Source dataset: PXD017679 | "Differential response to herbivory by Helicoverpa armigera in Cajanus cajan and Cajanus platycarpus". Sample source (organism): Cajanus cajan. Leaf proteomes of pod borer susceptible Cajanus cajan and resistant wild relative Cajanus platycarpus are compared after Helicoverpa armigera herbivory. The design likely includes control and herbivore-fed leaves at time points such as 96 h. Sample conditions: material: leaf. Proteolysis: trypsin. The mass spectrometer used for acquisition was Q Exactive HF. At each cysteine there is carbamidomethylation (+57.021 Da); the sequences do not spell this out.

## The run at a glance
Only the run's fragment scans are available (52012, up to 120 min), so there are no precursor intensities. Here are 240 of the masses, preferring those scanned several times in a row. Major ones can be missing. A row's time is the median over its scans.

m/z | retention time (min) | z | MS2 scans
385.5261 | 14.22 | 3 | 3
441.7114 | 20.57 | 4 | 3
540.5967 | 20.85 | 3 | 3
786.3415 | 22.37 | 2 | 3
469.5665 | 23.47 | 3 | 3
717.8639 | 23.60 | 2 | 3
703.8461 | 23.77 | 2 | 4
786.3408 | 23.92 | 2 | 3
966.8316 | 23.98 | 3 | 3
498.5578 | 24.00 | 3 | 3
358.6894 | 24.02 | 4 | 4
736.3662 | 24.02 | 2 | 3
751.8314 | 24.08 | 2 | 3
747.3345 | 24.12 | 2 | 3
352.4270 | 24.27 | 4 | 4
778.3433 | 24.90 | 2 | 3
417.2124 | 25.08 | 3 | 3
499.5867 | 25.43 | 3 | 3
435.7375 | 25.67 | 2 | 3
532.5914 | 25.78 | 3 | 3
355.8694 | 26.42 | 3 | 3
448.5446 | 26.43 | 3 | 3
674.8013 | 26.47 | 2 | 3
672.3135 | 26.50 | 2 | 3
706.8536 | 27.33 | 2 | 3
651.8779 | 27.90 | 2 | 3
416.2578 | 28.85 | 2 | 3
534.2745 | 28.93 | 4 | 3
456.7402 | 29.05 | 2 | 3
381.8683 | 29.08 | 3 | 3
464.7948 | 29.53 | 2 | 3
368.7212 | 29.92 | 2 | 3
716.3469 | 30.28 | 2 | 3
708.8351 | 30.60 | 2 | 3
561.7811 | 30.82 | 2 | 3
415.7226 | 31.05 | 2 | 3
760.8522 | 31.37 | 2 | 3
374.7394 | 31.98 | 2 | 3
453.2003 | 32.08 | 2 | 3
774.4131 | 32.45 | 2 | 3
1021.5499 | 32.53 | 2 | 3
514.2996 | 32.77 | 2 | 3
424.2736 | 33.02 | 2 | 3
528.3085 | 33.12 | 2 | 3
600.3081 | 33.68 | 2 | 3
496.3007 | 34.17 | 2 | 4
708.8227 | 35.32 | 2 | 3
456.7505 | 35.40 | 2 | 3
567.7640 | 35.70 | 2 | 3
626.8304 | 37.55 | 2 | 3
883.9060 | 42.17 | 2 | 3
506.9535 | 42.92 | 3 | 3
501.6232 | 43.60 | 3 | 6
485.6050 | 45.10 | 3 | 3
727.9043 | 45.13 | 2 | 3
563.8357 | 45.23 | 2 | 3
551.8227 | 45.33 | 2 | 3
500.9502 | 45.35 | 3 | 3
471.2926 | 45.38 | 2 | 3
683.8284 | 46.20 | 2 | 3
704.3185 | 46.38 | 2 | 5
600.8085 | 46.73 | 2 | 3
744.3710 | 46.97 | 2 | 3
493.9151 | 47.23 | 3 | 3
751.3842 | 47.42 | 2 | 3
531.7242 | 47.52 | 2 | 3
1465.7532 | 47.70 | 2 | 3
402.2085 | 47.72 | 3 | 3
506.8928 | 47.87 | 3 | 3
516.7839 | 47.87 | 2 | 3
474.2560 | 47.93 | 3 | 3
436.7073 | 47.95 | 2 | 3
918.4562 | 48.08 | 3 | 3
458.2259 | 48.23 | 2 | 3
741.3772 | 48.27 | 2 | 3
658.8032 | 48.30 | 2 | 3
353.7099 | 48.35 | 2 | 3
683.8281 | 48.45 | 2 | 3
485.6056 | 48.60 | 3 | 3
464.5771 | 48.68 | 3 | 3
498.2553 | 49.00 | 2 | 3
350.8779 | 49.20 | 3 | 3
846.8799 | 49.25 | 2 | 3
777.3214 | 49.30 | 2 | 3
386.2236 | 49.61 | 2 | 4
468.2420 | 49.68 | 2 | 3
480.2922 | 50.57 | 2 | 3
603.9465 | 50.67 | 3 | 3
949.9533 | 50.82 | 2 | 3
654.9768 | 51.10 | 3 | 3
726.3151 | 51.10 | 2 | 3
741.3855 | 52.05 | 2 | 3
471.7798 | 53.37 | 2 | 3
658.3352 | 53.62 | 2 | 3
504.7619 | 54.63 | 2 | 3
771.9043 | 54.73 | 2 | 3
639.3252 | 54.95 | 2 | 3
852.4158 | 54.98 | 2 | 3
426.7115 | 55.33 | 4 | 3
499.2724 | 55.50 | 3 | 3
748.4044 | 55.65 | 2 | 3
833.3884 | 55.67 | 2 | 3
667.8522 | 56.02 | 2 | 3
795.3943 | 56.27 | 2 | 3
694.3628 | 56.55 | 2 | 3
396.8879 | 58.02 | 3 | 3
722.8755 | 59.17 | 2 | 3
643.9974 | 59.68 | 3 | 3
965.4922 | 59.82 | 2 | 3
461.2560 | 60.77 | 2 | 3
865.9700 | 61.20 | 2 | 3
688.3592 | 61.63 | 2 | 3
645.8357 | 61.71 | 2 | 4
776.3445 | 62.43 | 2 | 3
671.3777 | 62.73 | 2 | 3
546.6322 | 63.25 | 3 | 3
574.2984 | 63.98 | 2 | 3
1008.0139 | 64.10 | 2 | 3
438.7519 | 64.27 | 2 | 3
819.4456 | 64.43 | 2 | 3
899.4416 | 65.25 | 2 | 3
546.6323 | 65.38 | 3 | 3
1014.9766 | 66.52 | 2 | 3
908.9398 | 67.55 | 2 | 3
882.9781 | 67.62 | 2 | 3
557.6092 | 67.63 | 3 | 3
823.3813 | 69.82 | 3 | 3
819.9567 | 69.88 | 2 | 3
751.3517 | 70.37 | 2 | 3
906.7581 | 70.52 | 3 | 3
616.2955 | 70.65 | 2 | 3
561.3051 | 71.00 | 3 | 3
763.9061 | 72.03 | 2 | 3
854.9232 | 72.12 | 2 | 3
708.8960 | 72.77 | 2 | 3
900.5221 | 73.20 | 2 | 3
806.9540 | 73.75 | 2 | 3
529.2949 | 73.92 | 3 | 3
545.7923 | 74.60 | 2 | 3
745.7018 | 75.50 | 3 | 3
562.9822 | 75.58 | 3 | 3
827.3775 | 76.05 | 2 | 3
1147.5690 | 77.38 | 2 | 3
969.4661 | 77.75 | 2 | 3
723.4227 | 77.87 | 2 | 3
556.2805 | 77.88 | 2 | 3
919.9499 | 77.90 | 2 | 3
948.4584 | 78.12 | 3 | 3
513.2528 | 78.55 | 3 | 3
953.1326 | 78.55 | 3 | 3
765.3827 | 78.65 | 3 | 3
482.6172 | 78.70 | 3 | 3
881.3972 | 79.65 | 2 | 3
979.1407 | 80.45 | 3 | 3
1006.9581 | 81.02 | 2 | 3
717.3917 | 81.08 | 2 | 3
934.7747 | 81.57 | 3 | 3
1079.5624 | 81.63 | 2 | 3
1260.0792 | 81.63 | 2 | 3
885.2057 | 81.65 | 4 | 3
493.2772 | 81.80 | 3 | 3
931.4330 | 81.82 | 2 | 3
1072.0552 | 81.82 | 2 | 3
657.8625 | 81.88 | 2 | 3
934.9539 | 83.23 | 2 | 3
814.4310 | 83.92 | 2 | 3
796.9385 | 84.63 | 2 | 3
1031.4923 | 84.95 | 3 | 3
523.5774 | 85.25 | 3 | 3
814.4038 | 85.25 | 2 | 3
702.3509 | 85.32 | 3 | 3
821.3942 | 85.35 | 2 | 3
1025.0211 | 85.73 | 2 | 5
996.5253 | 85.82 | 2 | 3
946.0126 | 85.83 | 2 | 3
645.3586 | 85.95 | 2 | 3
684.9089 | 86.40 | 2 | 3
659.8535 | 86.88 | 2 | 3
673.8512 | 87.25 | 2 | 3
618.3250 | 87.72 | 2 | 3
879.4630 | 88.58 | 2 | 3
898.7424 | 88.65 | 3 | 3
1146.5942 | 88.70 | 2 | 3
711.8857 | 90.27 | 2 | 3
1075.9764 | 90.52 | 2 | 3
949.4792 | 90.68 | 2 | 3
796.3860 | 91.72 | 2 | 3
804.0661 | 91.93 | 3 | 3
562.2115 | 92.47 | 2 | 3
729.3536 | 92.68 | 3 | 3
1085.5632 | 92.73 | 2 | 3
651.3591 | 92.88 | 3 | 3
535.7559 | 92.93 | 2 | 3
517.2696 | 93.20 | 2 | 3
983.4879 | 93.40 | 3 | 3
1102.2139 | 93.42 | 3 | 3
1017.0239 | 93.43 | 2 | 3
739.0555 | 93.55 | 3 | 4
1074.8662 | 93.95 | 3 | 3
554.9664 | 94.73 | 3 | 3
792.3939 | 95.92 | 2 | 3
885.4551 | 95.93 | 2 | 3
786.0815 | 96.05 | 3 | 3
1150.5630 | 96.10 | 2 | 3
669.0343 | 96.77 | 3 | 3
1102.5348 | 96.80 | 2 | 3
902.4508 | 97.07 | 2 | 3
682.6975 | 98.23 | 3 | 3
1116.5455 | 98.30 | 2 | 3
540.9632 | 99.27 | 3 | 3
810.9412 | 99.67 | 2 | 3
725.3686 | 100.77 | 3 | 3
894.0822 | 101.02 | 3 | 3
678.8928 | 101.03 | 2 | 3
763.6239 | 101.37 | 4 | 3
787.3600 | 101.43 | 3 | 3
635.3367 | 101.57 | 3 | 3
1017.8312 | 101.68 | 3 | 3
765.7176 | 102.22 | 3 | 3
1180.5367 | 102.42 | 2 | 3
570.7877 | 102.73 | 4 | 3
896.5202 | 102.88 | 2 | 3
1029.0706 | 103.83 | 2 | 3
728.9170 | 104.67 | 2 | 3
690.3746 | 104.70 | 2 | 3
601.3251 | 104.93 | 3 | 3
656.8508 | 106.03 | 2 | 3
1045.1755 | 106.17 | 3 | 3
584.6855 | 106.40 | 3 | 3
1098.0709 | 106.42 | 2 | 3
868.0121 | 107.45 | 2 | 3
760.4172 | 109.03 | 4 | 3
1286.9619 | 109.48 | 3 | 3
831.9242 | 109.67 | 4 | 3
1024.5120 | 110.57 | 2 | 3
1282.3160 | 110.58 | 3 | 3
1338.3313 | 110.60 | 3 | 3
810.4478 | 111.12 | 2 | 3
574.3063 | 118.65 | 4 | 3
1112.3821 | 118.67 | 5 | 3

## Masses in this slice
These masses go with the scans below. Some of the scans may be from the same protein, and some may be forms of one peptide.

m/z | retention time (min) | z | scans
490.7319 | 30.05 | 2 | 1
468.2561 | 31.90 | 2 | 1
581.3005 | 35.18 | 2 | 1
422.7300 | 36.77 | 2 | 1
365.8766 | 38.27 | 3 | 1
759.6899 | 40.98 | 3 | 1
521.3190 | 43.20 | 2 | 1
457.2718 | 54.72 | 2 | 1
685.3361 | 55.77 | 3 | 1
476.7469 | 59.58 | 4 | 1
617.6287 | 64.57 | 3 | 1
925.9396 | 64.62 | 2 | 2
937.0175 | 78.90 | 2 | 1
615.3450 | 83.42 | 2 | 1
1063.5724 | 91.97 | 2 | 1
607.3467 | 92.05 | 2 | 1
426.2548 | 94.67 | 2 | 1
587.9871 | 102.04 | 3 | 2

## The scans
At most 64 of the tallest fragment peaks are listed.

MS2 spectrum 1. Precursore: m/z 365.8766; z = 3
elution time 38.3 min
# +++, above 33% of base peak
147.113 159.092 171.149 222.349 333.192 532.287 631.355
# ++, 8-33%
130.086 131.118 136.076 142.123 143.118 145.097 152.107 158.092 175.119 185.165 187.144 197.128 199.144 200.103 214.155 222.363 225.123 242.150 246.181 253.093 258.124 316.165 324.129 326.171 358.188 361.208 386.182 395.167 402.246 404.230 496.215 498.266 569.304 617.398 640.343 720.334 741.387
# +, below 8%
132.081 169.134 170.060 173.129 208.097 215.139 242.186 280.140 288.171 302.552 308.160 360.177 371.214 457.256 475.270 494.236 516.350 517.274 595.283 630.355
Assignments:
y1-NH3 130.086
y1 147.113
a2 214.155
b2-NH3 225.123
b2 242.150
y2 246.181
y3 361.208
y4 498.266
y5 569.304
y6 640.343
y7 741.387
Match: LQLTAAHDVK (0.99)

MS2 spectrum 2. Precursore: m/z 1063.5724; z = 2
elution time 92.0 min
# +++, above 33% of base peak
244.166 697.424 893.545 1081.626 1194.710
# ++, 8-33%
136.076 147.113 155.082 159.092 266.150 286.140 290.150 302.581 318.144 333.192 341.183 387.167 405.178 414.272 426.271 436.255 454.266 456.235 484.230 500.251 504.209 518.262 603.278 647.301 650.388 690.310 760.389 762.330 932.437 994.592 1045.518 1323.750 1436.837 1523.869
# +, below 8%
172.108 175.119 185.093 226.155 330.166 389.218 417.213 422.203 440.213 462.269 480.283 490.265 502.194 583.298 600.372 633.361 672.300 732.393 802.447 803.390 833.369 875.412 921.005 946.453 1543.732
Assignments:
imm(Y) 136.076
y1 147.113
internal-PG 155.082
internal-PS 185.093
y2-H2O 226.155
y2 244.166
b3 286.140
internal-PGY 318.144
internal-SLE 330.166
internal-PSVG 341.183
internal-PGYS 405.178
y4 414.272
b5-H2O 422.203
b5 440.213
internal-PSVGL 454.266
internal-PVPSV 480.283
internal-PGYSL 518.262
y6 600.372
b6 603.278
internal-PGYSLE 647.301
b7-H2O 672.300
b7 690.310
y7 697.424
b8 803.390
y9 893.545
y18^2 921.005
b9 932.437
y10 994.592
b10 1045.518
y11 1081.626
y12 1194.710
y13 1323.750
y14 1436.837
y15 1523.869
Match: VADPGYSLELSTPVPSVGLPK (0.99)

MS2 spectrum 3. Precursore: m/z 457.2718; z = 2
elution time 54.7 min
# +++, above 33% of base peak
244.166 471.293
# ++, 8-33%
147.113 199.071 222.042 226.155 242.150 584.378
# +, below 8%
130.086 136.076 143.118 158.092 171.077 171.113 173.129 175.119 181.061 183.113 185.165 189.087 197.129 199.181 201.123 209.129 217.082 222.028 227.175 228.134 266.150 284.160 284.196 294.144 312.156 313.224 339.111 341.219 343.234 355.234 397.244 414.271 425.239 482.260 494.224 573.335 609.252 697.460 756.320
Assignments:
y1-NH3 130.086
internal-IG-CO 143.118
y1 147.113
internal-IG 171.113
internal-SI-CO 173.129
internal-SI-H2O 183.113
a2 189.087
internal-VP 197.129
b2-H2O 199.071
internal-II-CO 199.181
internal-SI 201.123
b2 217.082
y2-H2O 226.155
internal-II 227.175
internal-GAV 228.134
internal-IGA 242.150
y2 244.166
internal-IIG 284.196
b3-H2O 312.156
internal-IGAV 341.219
y3 343.234
internal-IIGA 355.234
y4-NH3 397.244
y4 414.271
b4-H2O 425.239
y5 471.293
b5-H2O 482.260
y6 584.378
y7 697.460
Match: ESIIGAVPK (0.99)

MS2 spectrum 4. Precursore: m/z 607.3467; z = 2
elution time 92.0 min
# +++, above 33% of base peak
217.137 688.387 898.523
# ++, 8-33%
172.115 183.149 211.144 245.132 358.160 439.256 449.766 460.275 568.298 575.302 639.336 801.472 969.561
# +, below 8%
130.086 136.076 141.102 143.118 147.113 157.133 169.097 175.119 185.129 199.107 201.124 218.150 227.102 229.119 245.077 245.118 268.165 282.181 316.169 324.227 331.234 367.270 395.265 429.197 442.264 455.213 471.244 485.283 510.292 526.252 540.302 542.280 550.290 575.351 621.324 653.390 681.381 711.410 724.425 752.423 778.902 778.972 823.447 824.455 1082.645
Assignments:
y1-NH3 130.086
internal-AP-CO 141.102
y1 147.113
internal-IA-CO 157.133
internal-AP 169.097
internal-PI-CO 183.149
internal-IA 185.129
y2-NH3 201.124
internal-PI 211.144
a2 217.137
y2 218.150
internal-ID 229.119
internal-DE 245.077
b2 245.132
internal-IAP 282.181
b3 316.169
internal-PII 324.227
y3 331.234
internal-IDE 358.160
internal-IAPI 395.265
internal-DELA 429.197
internal-PIID 439.256
y4-H2O 442.264
y8^2 449.766
y4 460.275
internal-IIDE 471.244
y9^2 485.283
internal-PIIDE 568.298
y5 575.302
internal-PIIDEL 681.381
y6 688.387
y7 801.472
y8 898.523
y9 969.561
y10 1082.645
Match: MIAPIIDELAK (0.99)

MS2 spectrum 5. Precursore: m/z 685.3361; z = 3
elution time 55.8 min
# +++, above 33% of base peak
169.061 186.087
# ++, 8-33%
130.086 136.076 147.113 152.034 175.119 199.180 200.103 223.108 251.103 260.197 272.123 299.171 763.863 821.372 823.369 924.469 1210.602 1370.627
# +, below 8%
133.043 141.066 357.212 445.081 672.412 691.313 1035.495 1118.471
Assignments:
y1-NH3 130.086
imm(C(cam)) 133.043
imm(Y) 136.076
y1 147.113
b2-NH3 169.061
b2 186.087
internal-AQ 200.103
y2 260.197
internal-N[+0.9840]GV 272.123
b3 299.171
y13^2 763.863
y14^2 821.372
y7 924.469
y8-NH3 1035.495
y10 1210.602
y11 1370.627
Match: GQILN[+0.9840]GVCSAQYKDEELK isolated at M+1 (0.90)

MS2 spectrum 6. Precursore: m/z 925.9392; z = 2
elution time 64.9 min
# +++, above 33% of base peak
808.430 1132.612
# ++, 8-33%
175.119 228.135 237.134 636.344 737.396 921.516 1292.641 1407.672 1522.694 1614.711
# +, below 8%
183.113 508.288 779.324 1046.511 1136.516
Assignments:
y1 175.119
b2 228.135
y4 508.288
y5 636.344
y6 737.396
y7 808.430
y8 921.516
y10 1132.612
y11 1292.641
y12 1407.672
y13 1522.694
Match: LNTDDCPNIATQYGIR (0.99)

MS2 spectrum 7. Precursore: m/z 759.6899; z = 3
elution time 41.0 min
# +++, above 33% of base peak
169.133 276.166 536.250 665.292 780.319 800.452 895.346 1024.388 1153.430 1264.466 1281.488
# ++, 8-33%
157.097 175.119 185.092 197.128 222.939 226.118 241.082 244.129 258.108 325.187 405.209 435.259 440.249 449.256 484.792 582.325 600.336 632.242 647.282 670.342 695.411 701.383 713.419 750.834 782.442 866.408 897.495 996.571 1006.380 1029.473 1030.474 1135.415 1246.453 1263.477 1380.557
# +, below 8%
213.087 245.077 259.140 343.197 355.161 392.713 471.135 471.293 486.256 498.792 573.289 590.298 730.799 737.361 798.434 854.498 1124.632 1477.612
Assignments: no ion series assigned
Match: not identified

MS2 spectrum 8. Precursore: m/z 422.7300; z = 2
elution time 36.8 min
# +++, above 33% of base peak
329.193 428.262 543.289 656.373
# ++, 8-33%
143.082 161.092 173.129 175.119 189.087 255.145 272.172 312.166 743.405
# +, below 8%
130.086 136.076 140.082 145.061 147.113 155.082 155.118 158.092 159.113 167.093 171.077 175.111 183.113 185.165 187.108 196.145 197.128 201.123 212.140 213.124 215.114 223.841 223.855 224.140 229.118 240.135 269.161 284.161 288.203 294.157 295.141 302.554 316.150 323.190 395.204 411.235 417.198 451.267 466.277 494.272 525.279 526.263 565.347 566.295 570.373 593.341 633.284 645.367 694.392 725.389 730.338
Assignments:
internal-GP 155.082
y1-NH3 158.092
a2 161.092
b2-H2O 171.077
internal-SI-CO 173.129
y1 175.119
internal-SI-H2O 183.113
b2 189.087
internal-SI 201.123
internal-ID 229.118
y2-NH3 255.145
y2 272.172
b3-H2O 284.161
y3-NH3 312.166
internal-SID 316.150
y3 329.193
y4-NH3 411.235
b4 417.198
y4 428.262
y5-H2O 525.279
y5-NH3 526.263
y5 543.289
y6 656.373
y7-H2O 725.389
y7 743.405
Match: TSIDVGPR (0.99)

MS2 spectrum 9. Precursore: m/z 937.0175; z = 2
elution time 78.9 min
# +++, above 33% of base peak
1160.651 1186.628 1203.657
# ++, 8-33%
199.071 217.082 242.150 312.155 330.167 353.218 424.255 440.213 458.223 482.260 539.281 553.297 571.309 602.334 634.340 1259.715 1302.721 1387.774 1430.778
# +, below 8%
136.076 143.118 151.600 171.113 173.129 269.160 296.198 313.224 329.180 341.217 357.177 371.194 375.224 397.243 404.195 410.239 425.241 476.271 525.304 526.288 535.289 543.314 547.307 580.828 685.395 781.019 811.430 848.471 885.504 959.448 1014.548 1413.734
Against scan 3, the neutral mass is about 959.49 Da heavier. Recurring here: that scan's b2. Shifted by that mass: that scan's y2 to 1203.657 (y11 here), y3 to 1302.721 (y12 here), y5 to 1430.778 (y14 here).
Assignments:
internal-IG-CO 143.118
internal-IG 171.113
b2-H2O 199.071
b2 217.082
internal-IGA 242.150
internal-PK[+43.0058] 269.160
b3-H2O 312.155
b3 330.167
internal-IGAV 341.217
y3 375.224
b4-H2O 425.241
y4 476.271
b5-H2O 482.260
a6 543.314
y5 547.307
b6-H2O 553.297
b6 571.309
y11^2 602.334
y6 634.340
y8 848.471
y11-NH3 1186.628
y11 1203.657
y12 1302.721
y14 1430.778
Match: ESIIGAVPK[+43.0058]STLSATVEK (0.90)

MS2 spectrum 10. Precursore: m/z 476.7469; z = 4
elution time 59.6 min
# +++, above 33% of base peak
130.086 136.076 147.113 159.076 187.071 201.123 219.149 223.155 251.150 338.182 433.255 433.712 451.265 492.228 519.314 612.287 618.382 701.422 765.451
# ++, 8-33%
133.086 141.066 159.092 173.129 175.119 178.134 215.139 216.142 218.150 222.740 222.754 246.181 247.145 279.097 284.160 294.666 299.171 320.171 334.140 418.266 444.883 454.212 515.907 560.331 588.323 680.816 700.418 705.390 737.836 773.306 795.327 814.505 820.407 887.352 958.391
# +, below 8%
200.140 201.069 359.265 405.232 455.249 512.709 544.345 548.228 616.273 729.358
Assignments:
y1-NH3 130.086
imm(Y) 136.076
y1 147.113
internal-LS-CO 173.129
internal-LS 201.123
a2 223.155
y2 246.181
b2 251.150
internal-YD 279.097
b5^2 294.666
internal-NAL 299.171
b3-H2O 320.171
b3 338.182
y3 359.265
b4-H2O 433.255
b7^2 433.712
b4 451.265
b11^3 454.212
b12^3 492.228
b13^3 515.907
y5 544.345
a5 560.331
b5 588.323
b10^2 612.287
b11^2 680.816
b12^2 737.836
Match: HLSLHYDLEDHNALVK (0.99)

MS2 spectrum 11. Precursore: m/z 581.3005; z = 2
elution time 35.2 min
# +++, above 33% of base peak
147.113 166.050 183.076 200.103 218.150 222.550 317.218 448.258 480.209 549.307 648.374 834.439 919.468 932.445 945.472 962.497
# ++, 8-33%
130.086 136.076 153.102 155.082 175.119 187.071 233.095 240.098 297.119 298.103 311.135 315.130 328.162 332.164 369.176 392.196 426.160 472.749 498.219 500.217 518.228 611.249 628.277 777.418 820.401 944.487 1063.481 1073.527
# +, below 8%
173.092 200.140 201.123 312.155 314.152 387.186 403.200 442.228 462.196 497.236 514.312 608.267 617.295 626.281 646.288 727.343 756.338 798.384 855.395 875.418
Assignments:
y1-NH3 130.086
y1 147.113
b2-NH3 183.076
internal-GE 187.071
b2 200.103
y2-H2O 200.140
y2-NH3 201.123
y2 218.150
internal-TM 233.095
internal-QGE-H2O 297.119
b3-NH3 311.135
internal-VTM-H2O 314.152
internal-QGE 315.130
y3 317.218
b3 328.162
internal-VTM 332.164
internal-GEVT 387.186
internal-TMVA 403.200
y4 448.258
y9-H2O^2 472.749
y5 549.307
y6 648.374
y7 777.418
y8 834.439
y9-H2O 944.487
y9-NH3 945.472
y9 962.497
y10-NH3 1073.527
Match: AQQGEVTMVAK (0.99)

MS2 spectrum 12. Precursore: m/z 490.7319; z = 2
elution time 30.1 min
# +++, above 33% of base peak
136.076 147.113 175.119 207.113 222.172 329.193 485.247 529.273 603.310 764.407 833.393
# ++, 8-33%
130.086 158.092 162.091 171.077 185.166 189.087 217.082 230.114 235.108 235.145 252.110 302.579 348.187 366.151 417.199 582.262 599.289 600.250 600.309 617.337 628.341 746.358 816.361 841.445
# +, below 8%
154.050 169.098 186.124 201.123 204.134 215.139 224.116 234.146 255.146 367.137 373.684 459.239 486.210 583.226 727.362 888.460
Assignments:
y1-NH3 130.086
y1 147.113
a2 207.113
y2 234.146
b2 235.108
y3 348.187
internal-NHN 366.151
y6^2 373.684
y7^2 417.199
y4 485.247
internal-SFNH 486.210
y5-NH3 582.262
y5 599.289
y6 746.358
y7-NH3 816.361
y7 833.393
Match: FSFNHNSK (0.99)

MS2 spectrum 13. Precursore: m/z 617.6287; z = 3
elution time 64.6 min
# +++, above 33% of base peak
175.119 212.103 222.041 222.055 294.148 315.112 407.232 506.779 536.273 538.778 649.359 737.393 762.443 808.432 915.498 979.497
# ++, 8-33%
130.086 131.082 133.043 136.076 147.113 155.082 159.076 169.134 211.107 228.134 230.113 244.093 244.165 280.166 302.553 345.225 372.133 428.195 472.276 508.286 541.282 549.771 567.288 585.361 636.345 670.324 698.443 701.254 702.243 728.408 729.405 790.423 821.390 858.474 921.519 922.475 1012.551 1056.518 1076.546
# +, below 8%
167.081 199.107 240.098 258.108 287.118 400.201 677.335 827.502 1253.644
Same neutral mass as scan 6, at another charge and at about the same time. The peaks in common include scan 6's b2, y1, y4, y5, y6, y7 and y8.
Assignments:
imm(C(cam)) 133.043
imm(Y) 136.076
y1 175.119
b2-NH3 211.107
b2 228.134
y3 345.225
internal-CPN 372.133
y4 508.286
y5 636.345
b6-H2O 701.254
b6-NH3 702.243
y6 737.393
y7-H2O 790.423
y7 808.432
y8 921.519
Match: LNTDDCPNIATQYGIR (0.99)

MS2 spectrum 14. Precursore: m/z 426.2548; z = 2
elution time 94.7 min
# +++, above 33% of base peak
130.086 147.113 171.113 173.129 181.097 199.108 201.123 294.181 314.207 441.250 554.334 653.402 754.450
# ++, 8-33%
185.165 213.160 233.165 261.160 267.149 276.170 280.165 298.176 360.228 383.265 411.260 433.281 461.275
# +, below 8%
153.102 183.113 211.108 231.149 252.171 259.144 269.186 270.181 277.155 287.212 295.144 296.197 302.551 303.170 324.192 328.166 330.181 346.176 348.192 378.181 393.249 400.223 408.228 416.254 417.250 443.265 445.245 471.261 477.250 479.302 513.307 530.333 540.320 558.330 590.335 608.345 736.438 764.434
Assignments:
y1-NH3 130.086
y1 147.113
a2 171.113
internal-TV-CO 173.129
b2-H2O 181.097
internal-TV-H2O 183.113
internal-VL-CO 185.165
b2 199.108
internal-TV 201.123
internal-VL 213.160
internal-LF-CO 233.165
internal-LF 261.160
internal-FF-CO 267.149
a3 270.181
y2-H2O 276.170
y2-NH3 277.155
b3-H2O 280.165
y2 294.181
internal-FF 295.144
internal-TVL-H2O 296.197
b3 298.176
internal-TVL 314.207
internal-VLF 360.228
a4 383.265
b4-H2O 393.249
internal-LFF 408.228
b4 411.260
prec-H2O^2 417.250
y3 441.250
internal-TVLF 461.275
a5 530.333
b5-H2O 540.320
y4 554.334
b5 558.330
y5 653.402
y6-H2O 736.438
y6 754.450
Match: PTVLFFK (0.50); PTVIFFK (0.50)
The I/L forms fit the peaks equally well.

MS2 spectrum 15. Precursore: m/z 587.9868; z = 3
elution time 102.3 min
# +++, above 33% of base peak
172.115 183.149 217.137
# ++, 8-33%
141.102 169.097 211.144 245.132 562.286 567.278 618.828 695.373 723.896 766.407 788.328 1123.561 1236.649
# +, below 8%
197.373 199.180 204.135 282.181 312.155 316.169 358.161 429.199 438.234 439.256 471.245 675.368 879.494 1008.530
Relative to scan 4, this peptide measures about 548.26 Da heavier. The peaks in common include that scan's b2 and b3. Shifted by that mass: that scan's y1 to 695.373 (y6 here), y2 to 766.407 (y7 here), y3 to 879.494 (y8 here), y4 to 1008.530 (y9 here), y5 to 1123.561 (y10 here).
Assignments:
internal-AP-CO 141.102
internal-AP 169.097
internal-PI-CO 183.149
y2 204.135
internal-PI 211.144
a2 217.137
b2 245.132
internal-IAP 282.181
b3 316.169
internal-IDE 358.161
internal-DELA 429.199
y4 438.234
internal-PIID 439.256
internal-IIDE 471.245
y10^2 562.286
y5 567.278
y11^2 618.828
y12^2 675.368
y6 695.373
y13^2 723.896
y7 766.407
y8 879.494
y9 1008.530
y10 1123.561
y11 1236.649
Match: MIAPIIDELAKEYAGK (0.99)

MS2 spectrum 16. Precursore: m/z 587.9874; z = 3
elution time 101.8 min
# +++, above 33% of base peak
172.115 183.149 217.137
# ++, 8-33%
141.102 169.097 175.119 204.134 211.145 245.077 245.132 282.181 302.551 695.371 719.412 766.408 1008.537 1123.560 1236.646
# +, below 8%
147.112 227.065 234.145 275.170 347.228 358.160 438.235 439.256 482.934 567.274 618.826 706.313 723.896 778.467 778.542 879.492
The same precursor as scan 15. The peaks in common include that scan's y6, y7, y8, y9, y10, y11, y11^2 and y13^2.
Assignments:
internal-AP-CO 141.102
y1 147.112
internal-AP 169.097
internal-PI-CO 183.149
y2 204.134
internal-PI 211.145
a2 217.137
internal-DE-H2O 227.065
internal-DE 245.077
b2 245.132
y3 275.170
internal-IAP 282.181
internal-IDE 358.160
y4 438.235
internal-PIID 439.256
y13^3 482.934
y5 567.274
y11^2 618.826
y6 695.371
y13^2 723.896
y7 766.408
y8 879.492
y9 1008.537
y10 1123.560
y11 1236.646
Match: MIAPIIDELAKEYAGK (0.99)

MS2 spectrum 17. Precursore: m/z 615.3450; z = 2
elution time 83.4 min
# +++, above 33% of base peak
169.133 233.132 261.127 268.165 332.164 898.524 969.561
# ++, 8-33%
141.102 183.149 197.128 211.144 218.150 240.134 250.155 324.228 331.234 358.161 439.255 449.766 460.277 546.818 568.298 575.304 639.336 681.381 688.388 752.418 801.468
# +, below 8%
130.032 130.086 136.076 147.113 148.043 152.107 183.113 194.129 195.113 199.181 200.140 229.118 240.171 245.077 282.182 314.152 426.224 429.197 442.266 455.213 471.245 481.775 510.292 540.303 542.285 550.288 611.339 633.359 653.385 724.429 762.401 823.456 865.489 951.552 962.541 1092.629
Against scan 4, the neutral mass is about 16.00 Da heavier. Recurring here: that scan's y3, y4, y5, y6, y7, y8, y8^2 and y9. Moved by the same mass: scan 4's b2 to 261.127, b3 to 332.164.
Assignments:
y1-NH3 130.086
y1 147.113
internal-PI-CO 183.149
b2-CH4SO 197.128
y2-H2O 200.140
internal-PI 211.144
y2 218.150
internal-ID 229.118
a2 233.132
internal-DE 245.077
b2 261.127
b3-CH4SO 268.165
internal-IAP 282.182
b3-H2O 314.152
internal-PII 324.228
y3 331.234
b3 332.164
internal-IDE 358.161
internal-DELA 429.197
internal-PIID 439.255
y4-H2O 442.266
y8^2 449.766
y4 460.277
internal-IIDE 471.245
internal-PIIDE 568.298
y5 575.304
internal-PIIDEL 681.381
y6 688.388
y7 801.468
y8 898.524
y9-H2O 951.552
y9 969.561
Match: M[+15.9949]IAPIIDELAK (0.99)

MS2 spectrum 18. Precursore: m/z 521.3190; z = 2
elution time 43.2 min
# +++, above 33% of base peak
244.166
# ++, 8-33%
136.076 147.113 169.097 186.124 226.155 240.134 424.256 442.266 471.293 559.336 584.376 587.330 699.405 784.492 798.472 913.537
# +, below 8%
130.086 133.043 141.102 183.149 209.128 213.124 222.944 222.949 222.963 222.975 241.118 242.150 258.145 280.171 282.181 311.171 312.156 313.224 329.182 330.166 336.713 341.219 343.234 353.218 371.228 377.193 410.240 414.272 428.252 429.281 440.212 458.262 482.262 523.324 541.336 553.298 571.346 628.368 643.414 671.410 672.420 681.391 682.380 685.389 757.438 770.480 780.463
Against scan 3, the neutral mass is about 128.09 Da heavier. Recurring here: scan 3's y1, y2, y3, y4, y5 and y6.
Assignments:
y1-NH3 130.086
y1 147.113
y2-H2O 226.155
b2-H2O 240.134
b2-NH3 241.118
internal-IGA 242.150
y2 244.166
b2 258.145
internal-ESI-H2O 312.156
internal-ESI 330.166
internal-IGAV 341.219
y3 343.234
internal-SIIG 371.228
y4 414.272
b4 458.262
y5 471.293
b5 571.346
y6 584.376
b6 628.368
a7 671.410
b7-H2O 681.391
b7-NH3 682.380
b7 699.405
a8 770.480
b8-H2O 780.463
y8 784.492
b8 798.472
y9 913.537
Match: KESIIGAVPK (0.90); KEISIGAVPK (0.05)
The order of two neighbouring residues is in doubt.

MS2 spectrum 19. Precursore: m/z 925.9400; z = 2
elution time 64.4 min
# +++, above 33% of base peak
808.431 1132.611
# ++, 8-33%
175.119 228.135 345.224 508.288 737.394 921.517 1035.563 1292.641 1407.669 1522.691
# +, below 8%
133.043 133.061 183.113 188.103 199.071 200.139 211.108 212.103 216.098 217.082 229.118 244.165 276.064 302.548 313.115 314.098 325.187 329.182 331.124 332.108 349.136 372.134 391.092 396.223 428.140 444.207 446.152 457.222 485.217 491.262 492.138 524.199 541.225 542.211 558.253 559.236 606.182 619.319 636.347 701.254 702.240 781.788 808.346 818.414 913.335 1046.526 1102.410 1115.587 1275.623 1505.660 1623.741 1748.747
Same neutral mass as scan 13, at another charge and at about the same time. The peaks in common include that scan's b2, y1, y3, y4, y5, y6, y7 and y8.
Assignments:
imm(C(cam)) 133.043
y1 175.119
internal-NT-CO 188.103
internal-TD-H2O 199.071
a2 200.139
b2-NH3 211.108
internal-PN 212.103
internal-NT 216.098
internal-TD 217.082
b2 228.135
internal-DC 276.064
internal-NTD-H2O 313.115
internal-TDD-H2O 314.098
internal-PNI 325.187
b3 329.182
internal-NTD 331.124
internal-TDD 332.108
y3 345.224
internal-CPN 372.134
internal-DDC 391.092
internal-PNIA 396.223
b4 444.207
internal-NTDD 446.152
internal-CPNI 485.217
y4-NH3 491.262
internal-TDDC 492.138
y4 508.288
b5-H2O 541.225
b5-NH3 542.211
b5 559.236
y5-NH3 619.319
y5 636.347
b6-H2O 701.254
b6-NH3 702.240
y6 737.394
y7 808.431
b8-NH3 913.335
y8 921.517
y9 1035.563
y10-NH3 1115.587
y10 1132.611
y11-NH3 1275.623
y11 1292.641
y12 1407.669
y13-NH3 1505.660
y13 1522.691
y14 1623.741
Match: LNTDDCPNIATQYGIR (0.99)

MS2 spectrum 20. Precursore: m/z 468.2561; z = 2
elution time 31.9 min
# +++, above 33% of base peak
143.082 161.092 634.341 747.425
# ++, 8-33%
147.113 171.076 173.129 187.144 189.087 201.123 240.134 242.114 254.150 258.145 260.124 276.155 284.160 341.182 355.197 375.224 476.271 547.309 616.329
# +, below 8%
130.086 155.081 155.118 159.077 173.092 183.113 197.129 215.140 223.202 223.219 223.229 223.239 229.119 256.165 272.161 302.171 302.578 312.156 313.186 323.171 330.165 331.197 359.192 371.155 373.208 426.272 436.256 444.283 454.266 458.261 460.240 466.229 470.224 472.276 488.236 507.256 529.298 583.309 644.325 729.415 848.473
Against scan 9, the neutral mass is about 937.52 Da lighter. The peaks in common include scan 9's y3, y4, y5, y6 and y8.
Assignments:
y1-NH3 130.086
y1 147.113
internal-AT-H2O 155.081
internal-SA 159.077
a2 161.092
b2-H2O 171.076
internal-AT 173.092
internal-LS-CO 173.129
internal-LS-H2O 183.113
internal-TL-CO 187.144
b2 189.087
internal-TL-H2O 197.129
internal-LS 201.123
internal-TL 215.140
internal-VE 229.119
internal-SAT-H2O 242.114
internal-LSA-H2O 254.150
y2-H2O 258.145
internal-SAT 260.124
internal-LSA 272.161
y2 276.155
b3-H2O 284.160
b3 302.171
internal-TVE-H2O 312.156
internal-TVE 330.165
internal-SATV 359.192
internal-TLSA 373.208
y3 375.224
y4-H2O 458.261
b5 460.240
y4 476.271
y5-H2O 529.298
y5 547.309
y6-H2O 616.329
y6 634.341
y7-H2O 729.415
y7 747.425
y8 848.473
Match: STLSATVEK (0.99)

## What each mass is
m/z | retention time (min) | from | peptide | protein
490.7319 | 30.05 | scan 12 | FSFNHNSK | Outer envelope pore protein 37, chloroplastic (A0A151SBA5)
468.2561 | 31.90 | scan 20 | STLSATVEK | Thioredoxin domain-containing protein (A0A151TYS0)
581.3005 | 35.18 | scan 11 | AQQGEVTMVAK | Outer envelope pore protein 37, chloroplastic (A0A151SBA5)
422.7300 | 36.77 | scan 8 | TSIDVGPR | Outer envelope pore protein 37, chloroplastic (A0A151SBA5)
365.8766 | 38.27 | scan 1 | LQLTAAHDVK | Outer envelope pore protein 37, chloroplastic (A0A151SBA5)
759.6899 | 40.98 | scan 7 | unknown | -
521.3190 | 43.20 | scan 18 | KESIIGAVPK | Thioredoxin domain-containing protein (A0A151TYS0)
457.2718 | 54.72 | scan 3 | ESIIGAVPK | Thioredoxin domain-containing protein (A0A151TYS0)
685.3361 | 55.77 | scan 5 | GQILN[+0.9840]GVCSAQYKDEELK isolated at M+1 | Outer envelope pore protein 37, chloroplastic (A0A151SBA5)
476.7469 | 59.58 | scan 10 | HLSLHYDLEDHNALVK | Outer envelope pore protein 37, chloroplastic (A0A151SBA5)
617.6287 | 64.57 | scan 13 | LNTDDCPNIATQYGIR | Thioredoxin domain-containing protein (A0A151TYS0)
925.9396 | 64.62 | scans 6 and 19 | LNTDDCPNIATQYGIR | Thioredoxin domain-containing protein (A0A151TYS0)
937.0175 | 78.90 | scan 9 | ESIIGAVPK[+43.0058]STLSATVEK | Thioredoxin domain-containing protein (A0A151TYS0)
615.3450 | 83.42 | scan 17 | M[+15.9949]IAPIIDELAK | Thioredoxin domain-containing protein (A0A151TYS0)
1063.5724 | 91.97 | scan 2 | VADPGYSLELSTPVPSVGLPK | Outer envelope pore protein 37, chloroplastic (A0A151SBA5)
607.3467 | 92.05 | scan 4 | MIAPIIDELAK | Thioredoxin domain-containing protein (A0A151TYS0)
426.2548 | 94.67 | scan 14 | PTVLFFK (I or L uncertain) | Thioredoxin domain-containing protein (A0A151TYS0)
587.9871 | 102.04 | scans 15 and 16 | MIAPIIDELAKEYAGK | Thioredoxin domain-containing protein (A0A151TYS0)

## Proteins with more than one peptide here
- Scans 1, 2, 5, 8, 10, 11 and 12: 7 peptides of Outer envelope pore protein 37, chloroplastic (KK1_025973, A0A151SBA5). These scans cover residues 76-83, 97-162 and 194-211 of its 332 residues.
- Scans 3, 4, 6, 9, 13, 14, 15, 16, 17, 18, 19 and 20: 8 peptides of Thioredoxin domain-containing protein (KK1_004793, A0A151TYS0). These scans cover residues 112-127, 133-148, 151-157 and 162-180 of its 184 residues.